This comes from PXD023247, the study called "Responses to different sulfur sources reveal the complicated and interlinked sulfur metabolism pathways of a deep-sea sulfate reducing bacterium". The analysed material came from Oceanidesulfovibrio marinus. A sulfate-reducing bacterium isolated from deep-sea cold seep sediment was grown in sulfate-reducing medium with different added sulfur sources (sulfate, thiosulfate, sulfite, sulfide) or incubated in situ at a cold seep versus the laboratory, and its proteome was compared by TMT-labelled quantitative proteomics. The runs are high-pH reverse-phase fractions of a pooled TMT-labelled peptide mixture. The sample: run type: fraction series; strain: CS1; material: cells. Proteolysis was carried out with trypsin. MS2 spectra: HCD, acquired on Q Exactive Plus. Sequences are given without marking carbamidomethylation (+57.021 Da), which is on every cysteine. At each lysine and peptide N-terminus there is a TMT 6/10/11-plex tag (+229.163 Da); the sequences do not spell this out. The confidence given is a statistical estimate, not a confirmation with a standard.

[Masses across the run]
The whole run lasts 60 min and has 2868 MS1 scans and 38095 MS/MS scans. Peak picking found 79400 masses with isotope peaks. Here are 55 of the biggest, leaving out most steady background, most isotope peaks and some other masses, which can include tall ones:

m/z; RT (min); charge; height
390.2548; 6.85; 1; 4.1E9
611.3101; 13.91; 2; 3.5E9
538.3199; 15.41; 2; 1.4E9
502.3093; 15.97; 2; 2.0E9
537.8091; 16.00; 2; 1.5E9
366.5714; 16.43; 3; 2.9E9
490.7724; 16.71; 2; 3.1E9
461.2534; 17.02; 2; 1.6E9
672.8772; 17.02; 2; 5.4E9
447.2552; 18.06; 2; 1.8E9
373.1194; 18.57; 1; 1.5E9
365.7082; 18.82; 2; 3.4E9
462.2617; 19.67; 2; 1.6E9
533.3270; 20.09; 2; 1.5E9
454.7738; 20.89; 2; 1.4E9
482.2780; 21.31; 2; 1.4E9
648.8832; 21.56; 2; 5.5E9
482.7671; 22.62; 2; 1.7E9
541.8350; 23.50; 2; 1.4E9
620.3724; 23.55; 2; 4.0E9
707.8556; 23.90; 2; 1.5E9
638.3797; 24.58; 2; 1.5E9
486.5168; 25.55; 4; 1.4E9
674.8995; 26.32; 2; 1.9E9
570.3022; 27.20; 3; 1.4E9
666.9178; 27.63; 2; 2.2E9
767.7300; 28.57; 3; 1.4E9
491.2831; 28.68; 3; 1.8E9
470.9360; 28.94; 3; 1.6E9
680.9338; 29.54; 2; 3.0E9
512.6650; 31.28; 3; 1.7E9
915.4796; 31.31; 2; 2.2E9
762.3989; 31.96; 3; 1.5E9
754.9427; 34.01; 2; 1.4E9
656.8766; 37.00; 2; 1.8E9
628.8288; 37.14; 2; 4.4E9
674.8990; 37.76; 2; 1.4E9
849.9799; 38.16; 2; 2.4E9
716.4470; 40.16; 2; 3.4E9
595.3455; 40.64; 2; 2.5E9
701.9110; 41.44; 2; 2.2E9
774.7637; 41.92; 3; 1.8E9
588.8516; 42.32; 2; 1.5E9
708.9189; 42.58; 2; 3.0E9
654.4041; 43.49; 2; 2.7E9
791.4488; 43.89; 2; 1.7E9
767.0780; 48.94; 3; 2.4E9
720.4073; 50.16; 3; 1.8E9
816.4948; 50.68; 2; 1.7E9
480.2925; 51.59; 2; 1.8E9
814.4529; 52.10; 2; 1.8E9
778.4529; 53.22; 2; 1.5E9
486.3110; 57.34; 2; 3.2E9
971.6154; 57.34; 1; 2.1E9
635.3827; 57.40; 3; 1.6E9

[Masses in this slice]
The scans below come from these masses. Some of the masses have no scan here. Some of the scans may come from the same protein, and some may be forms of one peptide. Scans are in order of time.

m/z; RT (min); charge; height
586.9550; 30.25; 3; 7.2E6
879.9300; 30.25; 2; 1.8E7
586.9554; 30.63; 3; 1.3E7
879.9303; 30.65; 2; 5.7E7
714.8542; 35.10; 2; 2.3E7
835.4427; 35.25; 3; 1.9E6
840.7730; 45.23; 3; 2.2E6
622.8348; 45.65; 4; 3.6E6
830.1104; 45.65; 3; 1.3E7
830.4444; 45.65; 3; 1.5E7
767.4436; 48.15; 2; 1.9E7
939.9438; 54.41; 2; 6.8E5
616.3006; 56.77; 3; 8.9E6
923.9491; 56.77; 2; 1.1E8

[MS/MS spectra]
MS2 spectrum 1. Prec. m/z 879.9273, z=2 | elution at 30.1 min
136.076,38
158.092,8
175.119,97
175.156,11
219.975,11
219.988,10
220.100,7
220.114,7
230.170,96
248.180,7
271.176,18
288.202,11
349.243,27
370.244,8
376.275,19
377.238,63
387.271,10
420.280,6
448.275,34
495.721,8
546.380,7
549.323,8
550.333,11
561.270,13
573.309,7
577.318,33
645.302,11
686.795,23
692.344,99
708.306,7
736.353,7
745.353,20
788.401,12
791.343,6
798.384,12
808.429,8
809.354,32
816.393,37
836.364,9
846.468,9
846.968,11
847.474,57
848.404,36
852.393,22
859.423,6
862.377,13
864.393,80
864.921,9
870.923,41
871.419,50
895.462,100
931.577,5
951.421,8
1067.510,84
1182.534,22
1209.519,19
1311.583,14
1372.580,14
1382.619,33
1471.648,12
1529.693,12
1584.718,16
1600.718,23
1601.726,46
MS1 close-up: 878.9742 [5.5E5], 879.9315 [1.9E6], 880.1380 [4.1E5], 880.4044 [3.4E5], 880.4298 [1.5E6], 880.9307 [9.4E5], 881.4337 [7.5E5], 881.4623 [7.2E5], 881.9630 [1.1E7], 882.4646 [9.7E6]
Interpretation: FAEN(deam)GDSGSNYVIR 99%
Peak identities:
ion	m/z
Y immonium	136.076
y1-NH3	158.092
y1	175.119
intact tag	230.170
y2-NH3	271.176
y2	288.202
a1	349.243
y3-NH3	370.244
b1	377.238
y3	387.271
a2	420.280
b2	448.275
a3	549.323
y4	550.333
b3	577.318
b4	692.344
y7	808.429
b6	864.393
precursor-H2O^2	870.923
precursor-NH3^2	871.419
y8	895.462
b7	951.421
y10	1067.510
y11	1182.534
b10	1209.519
y12	1311.583
b11	1372.580
y13	1382.619
b12	1471.648

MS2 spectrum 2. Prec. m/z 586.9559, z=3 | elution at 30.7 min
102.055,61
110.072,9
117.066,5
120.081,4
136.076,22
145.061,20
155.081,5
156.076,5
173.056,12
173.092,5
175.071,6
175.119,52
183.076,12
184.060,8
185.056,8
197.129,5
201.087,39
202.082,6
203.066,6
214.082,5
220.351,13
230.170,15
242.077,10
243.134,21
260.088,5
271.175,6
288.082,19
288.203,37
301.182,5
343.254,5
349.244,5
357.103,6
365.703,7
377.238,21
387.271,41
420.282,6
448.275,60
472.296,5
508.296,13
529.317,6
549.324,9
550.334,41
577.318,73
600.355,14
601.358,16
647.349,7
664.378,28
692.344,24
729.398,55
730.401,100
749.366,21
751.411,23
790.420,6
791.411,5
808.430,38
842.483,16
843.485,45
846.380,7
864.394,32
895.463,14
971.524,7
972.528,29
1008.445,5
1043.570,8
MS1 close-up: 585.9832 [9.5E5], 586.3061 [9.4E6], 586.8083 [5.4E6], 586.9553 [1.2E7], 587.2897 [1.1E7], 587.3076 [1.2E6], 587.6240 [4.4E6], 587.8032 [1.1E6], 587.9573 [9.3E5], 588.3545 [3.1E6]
The same neutral mass as scan 1, at another charge. Recurring here: scan 1's b4, b6, y1, y2, y3, y4, y7 and y8.
Interpretation: FAEN(deam)GDSGSNYVIR 99%
Peak identities:
ion	m/z
E immonium	102.055
internal SG-CO	117.066
F immonium	120.081
Y immonium	136.076
internal SG	145.061
internal N(deam)G	173.056
internal AE-CO	173.092
internal DS-CO	175.071
y1	175.119
internal AE-H2O	183.076
internal DS-H2O	185.056
internal AE	201.087
internal SN	202.082
internal DS	203.066
intact tag	230.170
internal GDS-H2O	242.077
internal GDS	260.088
y2-NH3	271.175
internal N(deam)GD	288.082
y2	288.203
a1	349.244
b1	377.238
y3	387.271
a2	420.282
b2	448.275
a3	549.324
y4	550.334
b3	577.318
y5-NH3	647.349
y5	664.378
b4	692.344
b5	749.366
y6	751.411
y7-H2O	790.420
y7-NH3	791.411
y7	808.430
b6-H2O	846.380
b6	864.394
y8	895.463
b8	1008.445

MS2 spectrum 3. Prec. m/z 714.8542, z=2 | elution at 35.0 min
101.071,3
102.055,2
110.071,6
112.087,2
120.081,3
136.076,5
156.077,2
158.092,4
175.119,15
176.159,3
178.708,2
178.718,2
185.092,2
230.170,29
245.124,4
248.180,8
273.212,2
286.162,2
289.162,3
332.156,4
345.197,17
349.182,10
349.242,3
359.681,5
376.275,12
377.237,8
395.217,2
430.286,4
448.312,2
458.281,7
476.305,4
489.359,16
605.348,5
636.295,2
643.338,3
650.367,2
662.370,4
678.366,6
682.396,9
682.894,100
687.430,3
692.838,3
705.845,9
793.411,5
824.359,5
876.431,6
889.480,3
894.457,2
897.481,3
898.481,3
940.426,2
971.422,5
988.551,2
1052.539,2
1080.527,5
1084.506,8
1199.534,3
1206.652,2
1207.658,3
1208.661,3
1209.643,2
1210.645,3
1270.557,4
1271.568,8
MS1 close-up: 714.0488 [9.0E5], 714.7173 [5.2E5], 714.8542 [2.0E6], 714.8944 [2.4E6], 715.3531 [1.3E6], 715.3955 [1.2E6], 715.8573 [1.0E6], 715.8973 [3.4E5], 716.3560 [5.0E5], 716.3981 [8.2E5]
Interpretation: DLFGMTGESSR 99%
Peak identities:
ion	m/z
E immonium	102.055
R-NH3 immonium	112.087
F immonium	120.081
y1-NH3	158.092
y1	175.119
intact tag	230.170
y2-NH3	245.124
y3-NH3	332.156
b1	345.197
y3	349.182
a2	430.286
b2	458.281
b3	605.348
y6	636.295
b4	662.370
precursor-H2O^2	705.845
b5	793.411
y8	824.359
b6	894.457
y9	971.422
b8	1080.527
y10	1084.506

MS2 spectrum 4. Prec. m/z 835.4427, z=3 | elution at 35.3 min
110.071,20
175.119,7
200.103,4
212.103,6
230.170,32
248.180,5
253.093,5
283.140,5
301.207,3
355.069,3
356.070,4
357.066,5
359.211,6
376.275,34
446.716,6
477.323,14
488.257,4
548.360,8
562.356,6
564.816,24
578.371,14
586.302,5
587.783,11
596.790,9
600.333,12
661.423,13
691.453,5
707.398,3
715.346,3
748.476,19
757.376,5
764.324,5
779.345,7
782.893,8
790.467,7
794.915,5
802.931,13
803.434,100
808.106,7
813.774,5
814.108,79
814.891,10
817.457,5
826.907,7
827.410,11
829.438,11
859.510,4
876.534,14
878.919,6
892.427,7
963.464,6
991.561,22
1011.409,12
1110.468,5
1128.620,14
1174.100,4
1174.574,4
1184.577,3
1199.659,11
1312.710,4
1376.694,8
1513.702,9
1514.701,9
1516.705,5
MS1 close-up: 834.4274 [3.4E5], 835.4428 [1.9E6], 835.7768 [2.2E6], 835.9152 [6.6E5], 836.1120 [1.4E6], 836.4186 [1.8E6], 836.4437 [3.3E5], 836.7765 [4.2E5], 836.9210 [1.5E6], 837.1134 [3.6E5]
Interpretation: ASM(ox)DEIAQTIAHDQGLTTK 99%
Peak identities:
ion	m/z
H immonium	110.071
intact tag	230.170
b1	301.207
y1	376.275
y2	477.323
y8^2	564.816
y3	578.371
b4-CH4SO	586.302
y9^2	600.333
y4	691.453
y11^2	707.398
b5-CH4SO	715.346
y5	748.476
b12^2	757.376
b5	779.345
precursor-CH4SO^3	814.108
b13^2	814.891
precursor-H2O^3	829.438
y6-NH3	859.510
y6	876.534
b14^2	878.919
b6	892.427
b7	963.464
y7	991.561
y8	1128.620
y9	1199.659
b11	1376.694

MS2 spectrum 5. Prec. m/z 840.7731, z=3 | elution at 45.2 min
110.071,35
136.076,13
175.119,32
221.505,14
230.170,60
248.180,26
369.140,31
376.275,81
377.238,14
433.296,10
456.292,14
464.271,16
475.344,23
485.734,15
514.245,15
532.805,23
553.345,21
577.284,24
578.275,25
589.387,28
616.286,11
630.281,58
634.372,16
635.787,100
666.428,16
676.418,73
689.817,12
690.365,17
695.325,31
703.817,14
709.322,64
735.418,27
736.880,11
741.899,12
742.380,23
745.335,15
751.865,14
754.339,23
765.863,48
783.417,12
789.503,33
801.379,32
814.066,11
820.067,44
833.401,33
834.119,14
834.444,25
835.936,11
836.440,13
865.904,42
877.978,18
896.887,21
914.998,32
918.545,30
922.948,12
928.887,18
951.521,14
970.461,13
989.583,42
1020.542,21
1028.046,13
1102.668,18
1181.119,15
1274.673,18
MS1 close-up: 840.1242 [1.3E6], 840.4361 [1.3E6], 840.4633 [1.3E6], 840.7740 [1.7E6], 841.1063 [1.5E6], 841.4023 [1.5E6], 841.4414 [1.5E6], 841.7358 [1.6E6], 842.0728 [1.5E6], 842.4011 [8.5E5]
Interpretation: MTDQQHGQDFLAELSNVK isolated at M+1 99%
Peak identities:
ion	m/z
H immonium	110.071
intact tag	230.170
y1	376.275
y2	475.344
b6^2	485.734
b7^2	514.245
b3	577.284
b8^2	578.275
y3	589.387
b9^2	635.787
y4	676.418
b10^2	709.322
b11^2	765.863
y5	789.503
b12^2	801.379
b5	833.401
b13^2	865.904
y6	918.545
b6	970.461
y7	989.583
y8	1102.668

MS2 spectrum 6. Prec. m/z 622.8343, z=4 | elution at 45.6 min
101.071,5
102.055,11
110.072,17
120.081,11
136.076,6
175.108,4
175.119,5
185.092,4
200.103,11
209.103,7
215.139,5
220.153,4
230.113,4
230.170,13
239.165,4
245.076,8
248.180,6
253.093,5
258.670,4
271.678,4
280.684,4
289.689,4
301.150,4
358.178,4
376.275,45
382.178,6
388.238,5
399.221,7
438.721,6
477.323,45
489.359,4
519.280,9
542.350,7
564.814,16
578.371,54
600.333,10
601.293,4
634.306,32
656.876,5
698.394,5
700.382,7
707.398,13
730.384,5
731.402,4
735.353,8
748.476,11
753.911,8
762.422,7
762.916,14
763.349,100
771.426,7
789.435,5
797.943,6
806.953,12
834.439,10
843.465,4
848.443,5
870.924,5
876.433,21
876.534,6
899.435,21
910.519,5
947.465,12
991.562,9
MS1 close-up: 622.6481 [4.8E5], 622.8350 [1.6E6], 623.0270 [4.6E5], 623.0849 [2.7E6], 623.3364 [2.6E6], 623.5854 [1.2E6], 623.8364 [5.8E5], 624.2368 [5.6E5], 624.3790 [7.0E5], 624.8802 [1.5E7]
Compared with scan 4, this peptide measures about 16.00 Da lighter. Recurring here: that scan's y2, y3, y5, y6, y7, y8^2, y9^2 and y11^2. Shifted by that mass, divided by the ion's charge: that scan's b5 to 763.349, b6 to 876.433, b7 to 947.465, b14^2 to 870.924.
Interpretation: ASMDEIAQTIAHDQGLTTK 99%
Peak identities:
ion	m/z
Q immonium	101.071
E immonium	102.055
H immonium	110.072
internal AQ	200.103
internal AH	209.103
internal TI	215.139
internal QT	230.113
intact tag	230.170
y2^2	239.165
internal DE	245.076
internal HD	253.093
y3-H2O^2	280.684
y3^2	289.689
internal AQT	301.150
y1	376.275
b2	388.238
y2	477.323
b3	519.280
y8^2	564.814
y3	578.371
y9^2	600.333
b4	634.306
y10^2	656.876
y11-H2O^2	698.394
y11^2	707.398
a5	735.353
y5	748.476
y12-H2O^2	762.422
y12-NH3^2	762.916
b5	763.349
y12^2	771.426
y13-H2O^2	797.943
y13^2	806.953
a6	848.443
b14^2	870.924
b6	876.433
y6	876.534
b15^2	899.435
b7	947.465
y7	991.562
Probable co-eluting peptide: QLGGDPLLIQEVAQR (3+), giving y1 175.119, b5 700.382, y6 730.384, y7 843.465, b7 910.519

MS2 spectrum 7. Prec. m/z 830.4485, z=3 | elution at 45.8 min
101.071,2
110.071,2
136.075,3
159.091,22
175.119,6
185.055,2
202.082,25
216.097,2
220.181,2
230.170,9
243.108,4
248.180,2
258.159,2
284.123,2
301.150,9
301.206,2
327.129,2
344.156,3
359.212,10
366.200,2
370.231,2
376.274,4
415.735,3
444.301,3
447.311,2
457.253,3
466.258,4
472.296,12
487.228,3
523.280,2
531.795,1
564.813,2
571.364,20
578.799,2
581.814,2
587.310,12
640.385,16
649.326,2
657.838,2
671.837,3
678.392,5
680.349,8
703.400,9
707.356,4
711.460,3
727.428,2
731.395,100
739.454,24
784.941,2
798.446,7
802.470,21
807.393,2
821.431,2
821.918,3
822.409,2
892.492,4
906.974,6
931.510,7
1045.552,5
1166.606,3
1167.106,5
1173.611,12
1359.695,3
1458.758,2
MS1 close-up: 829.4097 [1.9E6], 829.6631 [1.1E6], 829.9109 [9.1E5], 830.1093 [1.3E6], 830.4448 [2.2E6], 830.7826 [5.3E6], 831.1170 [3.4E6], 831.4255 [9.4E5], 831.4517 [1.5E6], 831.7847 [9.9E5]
Interpretation: ASMDEIAQTIAHDQGLTTK isolated at M+1 35%; PMELDLNDVLRETLGFLER 10%; none of these 55%
Another sequence also explains some of the peaks.
Peak identities for the first candidate:
ion	m/z
Q immonium	101.071
H immonium	110.071
intact tag	230.170
b1	301.206
b2-H2O	370.231
y1	376.274
y8^2	564.813
y13-NH3^2	798.446

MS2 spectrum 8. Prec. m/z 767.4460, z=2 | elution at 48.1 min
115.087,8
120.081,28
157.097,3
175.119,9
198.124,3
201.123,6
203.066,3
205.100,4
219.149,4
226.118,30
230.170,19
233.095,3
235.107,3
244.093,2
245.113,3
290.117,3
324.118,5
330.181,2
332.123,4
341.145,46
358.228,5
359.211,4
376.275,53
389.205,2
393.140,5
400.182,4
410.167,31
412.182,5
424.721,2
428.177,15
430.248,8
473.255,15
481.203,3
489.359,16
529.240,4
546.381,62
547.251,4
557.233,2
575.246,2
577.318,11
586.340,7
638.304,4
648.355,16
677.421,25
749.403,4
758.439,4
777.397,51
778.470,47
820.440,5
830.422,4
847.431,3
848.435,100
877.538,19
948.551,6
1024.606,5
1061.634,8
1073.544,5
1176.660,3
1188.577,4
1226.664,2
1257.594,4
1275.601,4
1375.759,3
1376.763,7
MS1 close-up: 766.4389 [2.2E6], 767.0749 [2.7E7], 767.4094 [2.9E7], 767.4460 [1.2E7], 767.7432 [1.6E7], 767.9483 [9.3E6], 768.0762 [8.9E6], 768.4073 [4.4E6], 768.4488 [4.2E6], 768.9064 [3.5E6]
Interpretation: QDLPYSLSLLR 90%
Peak identities:
ion	m/z
y1	175.119
intact tag	230.170
b1	358.228
b2	473.255
b3	586.340
precursor-H2O^2	758.439
y8	948.551
y9	1061.634
y10	1176.660
Probable co-eluting peptide: EAFAEAPQDSFVTMGIK (3+), giving y1 376.275, b2 430.248, y2 489.359, y3 546.381, b3 577.318, b4 648.355, y4 677.421, b5 777.397, y5 778.470, b6 848.435, y6 877.538, y7 1024.606, b8 1073.544, b9 1188.577, y9 1226.664, b10 1275.601

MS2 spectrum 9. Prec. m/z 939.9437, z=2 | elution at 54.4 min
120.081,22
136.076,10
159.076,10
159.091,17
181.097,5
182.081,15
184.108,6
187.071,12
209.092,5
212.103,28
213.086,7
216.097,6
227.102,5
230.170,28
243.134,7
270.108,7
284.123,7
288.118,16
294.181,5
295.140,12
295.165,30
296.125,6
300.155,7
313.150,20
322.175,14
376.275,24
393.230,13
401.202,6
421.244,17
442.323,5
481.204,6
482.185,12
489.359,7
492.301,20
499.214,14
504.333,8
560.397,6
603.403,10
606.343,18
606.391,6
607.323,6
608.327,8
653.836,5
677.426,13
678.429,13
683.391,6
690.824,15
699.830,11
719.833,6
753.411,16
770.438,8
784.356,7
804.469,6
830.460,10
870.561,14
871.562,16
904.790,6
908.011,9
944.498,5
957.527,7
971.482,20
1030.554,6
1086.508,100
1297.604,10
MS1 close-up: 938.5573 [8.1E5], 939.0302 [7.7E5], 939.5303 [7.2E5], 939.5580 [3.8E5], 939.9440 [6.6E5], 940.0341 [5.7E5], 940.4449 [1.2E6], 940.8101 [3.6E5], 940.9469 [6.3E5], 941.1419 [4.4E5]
Interpretation: YVNFW(diox)DPNTGELY 90%
Peak identities:
ion	m/z
F immonium	120.081
Y immonium	136.076
W immonium	159.091
y1	182.081
intact tag	230.170
internal TGE-H2O	270.108
internal TGE	288.118
internal PNT-H2O	295.140
y2	295.165
internal GEL	300.155
internal PNT	313.150
b1	393.230
internal TGEL	401.202
b2	492.301
internal PNTGE	499.214
b3	606.343
b4	753.411
b5	971.482
b6	1086.508
b8	1297.604

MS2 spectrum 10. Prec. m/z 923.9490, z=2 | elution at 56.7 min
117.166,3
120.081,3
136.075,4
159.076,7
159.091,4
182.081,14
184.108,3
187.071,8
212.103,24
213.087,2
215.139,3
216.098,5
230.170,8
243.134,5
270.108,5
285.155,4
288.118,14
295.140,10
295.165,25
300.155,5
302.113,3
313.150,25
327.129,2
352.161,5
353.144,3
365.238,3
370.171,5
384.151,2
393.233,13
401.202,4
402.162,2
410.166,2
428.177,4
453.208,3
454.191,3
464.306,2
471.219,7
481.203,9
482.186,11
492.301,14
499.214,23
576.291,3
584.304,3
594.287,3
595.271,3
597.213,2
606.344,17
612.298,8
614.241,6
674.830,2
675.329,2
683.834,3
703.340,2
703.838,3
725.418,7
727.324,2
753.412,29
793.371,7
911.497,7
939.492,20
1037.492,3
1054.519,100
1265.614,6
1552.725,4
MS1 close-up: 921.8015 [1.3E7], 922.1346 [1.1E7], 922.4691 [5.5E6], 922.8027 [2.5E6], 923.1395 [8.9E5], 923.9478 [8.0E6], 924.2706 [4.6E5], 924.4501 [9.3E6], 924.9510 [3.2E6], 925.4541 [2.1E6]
Relative to scan 9, this peptide measures about 31.99 Da lighter. The peaks in common include scan 9's b1, b2, b3, b4, y1 and y2. Shifted by that mass: that scan's b5 to 939.492, b6 to 1054.519, b8 to 1265.614.
Interpretation: YVNFWDPNTGELY 99%
Peak identities:
ion	m/z
F immonium	120.081
Y immonium	136.075
internal TG	159.076
W immonium	159.091
y1	182.081
internal PN-CO	184.108
internal GE	187.071
internal PN	212.103
internal DP	213.087
internal EL-CO	215.139
internal NT	216.098
intact tag	230.170
internal EL	243.134
internal TGE-H2O	270.108
internal TGE	288.118
internal PNT-H2O	295.140
y2	295.165
internal GEL	300.155
internal WD	302.113
internal PNT	313.150
internal DPN	327.129
a1	365.238
internal PNTG	370.171
b1	393.233
internal TGEL	401.202
internal NTGE	402.162
internal DPNT	428.177
a2	464.306
b2	492.301
internal PNTGE	499.214
b3	606.344
internal PNTGEL	612.298
a4	725.418
b4	753.412
y7	793.371
a5	911.497
b5	939.492
b6-NH3	1037.492
b6	1054.519
b8	1265.614
b11	1552.725

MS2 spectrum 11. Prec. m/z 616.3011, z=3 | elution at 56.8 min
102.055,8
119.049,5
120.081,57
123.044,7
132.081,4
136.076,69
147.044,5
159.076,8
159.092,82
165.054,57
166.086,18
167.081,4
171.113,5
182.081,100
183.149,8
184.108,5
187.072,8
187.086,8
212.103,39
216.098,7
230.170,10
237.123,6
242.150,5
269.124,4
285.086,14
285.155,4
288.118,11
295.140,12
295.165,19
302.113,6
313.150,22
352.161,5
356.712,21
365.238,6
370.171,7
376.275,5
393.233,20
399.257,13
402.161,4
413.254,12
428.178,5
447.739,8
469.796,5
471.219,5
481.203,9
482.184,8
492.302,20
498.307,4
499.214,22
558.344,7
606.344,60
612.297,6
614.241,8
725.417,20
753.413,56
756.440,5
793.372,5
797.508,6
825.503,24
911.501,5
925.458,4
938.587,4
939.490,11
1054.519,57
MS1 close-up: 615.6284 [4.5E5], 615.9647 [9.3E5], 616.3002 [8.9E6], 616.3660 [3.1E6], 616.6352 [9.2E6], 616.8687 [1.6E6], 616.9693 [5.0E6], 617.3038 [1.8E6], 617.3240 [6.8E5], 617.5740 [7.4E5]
The same neutral mass as scan 10, in a different charge state and at about the same time. Recurring here: that scan's b2, b3, b4, b5, b6, y1, y2 and y7.
Interpretation: YVNFWDPNTGELY 99%
Peak identities:
ion	m/z
E immonium	102.055
F immonium	120.081
Y immonium	136.076
internal TG	159.076
W immonium	159.092
y1	182.081
internal PN-CO	184.108
internal GE	187.072
internal PN	212.103
internal NT	216.098
intact tag	230.170
internal TGE	288.118
internal PNT-H2O	295.140
y2	295.165
internal WD	302.113
internal PNT	313.150
a1	365.238
internal PNTG	370.171
b1	393.233
internal NTGE	402.161
internal DPNT	428.178
b2	492.302
internal PNTGE	499.214
b3	606.344
internal PNTGEL	612.297
a4	725.417
b4	753.413
y7	793.372
a5	911.501
b5	939.490
b6	1054.519

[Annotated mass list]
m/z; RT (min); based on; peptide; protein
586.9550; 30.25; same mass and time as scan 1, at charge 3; FAEN(deam)GDSGSNYVIR; Branched-chain amino acid ABC transporter substrate-binding protein (A0A6P1ZNW6)
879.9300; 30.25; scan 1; FAEN(deam)GDSGSNYVIR; Branched-chain amino acid ABC transporter substrate-binding protein (A0A6P1ZNW6)
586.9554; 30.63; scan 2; FAEN(deam)GDSGSNYVIR; Branched-chain amino acid ABC transporter substrate-binding protein (A0A6P1ZNW6)
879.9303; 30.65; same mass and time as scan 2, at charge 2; FAEN(deam)GDSGSNYVIR; Branched-chain amino acid ABC transporter substrate-binding protein (A0A6P1ZNW6)
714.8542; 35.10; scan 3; DLFGMTGESSR; HDOD domain-containing protein (A0ABX6NJV6)
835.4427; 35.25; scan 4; ASM(ox)DEIAQTIAHDQGLTTK; HDOD domain-containing protein (A0ABX6NJV6)
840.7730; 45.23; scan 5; MTDQQHGQDFLAELSNVK isolated at M+1; HDOD domain-containing protein (A0ABX6NJV6)
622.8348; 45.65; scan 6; ASMDEIAQTIAHDQGLTTK; HDOD domain-containing protein (A0ABX6NJV6)
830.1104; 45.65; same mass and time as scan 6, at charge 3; ASMDEIAQTIAHDQGLTTK; HDOD domain-containing protein (A0ABX6NJV6)
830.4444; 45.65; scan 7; ASMDEIAQTIAHDQGLTTK isolated at M+1 (only a guess); HDOD domain-containing protein (A0ABX6NJV6), if the peptide is right
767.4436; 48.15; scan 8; QDLPYSLSLLR; HDOD domain-containing protein (A0ABX6NJV6)
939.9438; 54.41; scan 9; YVNFW(diox)DPNTGELY; Branched-chain amino acid ABC transporter substrate-binding protein (A0A6P1ZNW6)
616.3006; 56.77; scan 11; YVNFWDPNTGELY; Branched-chain amino acid ABC transporter substrate-binding protein (A0A6P1ZNW6)
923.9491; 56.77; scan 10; YVNFWDPNTGELY; Branched-chain amino acid ABC transporter substrate-binding protein (A0A6P1ZNW6)

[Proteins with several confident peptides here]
- Scans 1, 2, 9, 10 and 11: 2 peptides of Branched-chain amino acid ABC transporter substrate-binding protein (DQK91_04950, A0A6P1ZNW6). These scans cover residues 345-358 and 365-377 of its 377 residues.
- Scans 3, 4, 5, 6 and 8: 4 peptides of HDOD domain-containing protein (E8L03_19050, A0ABX6NJV6). These scans cover residues 1-59 of its 287 residues. Scan 7 may belong here too.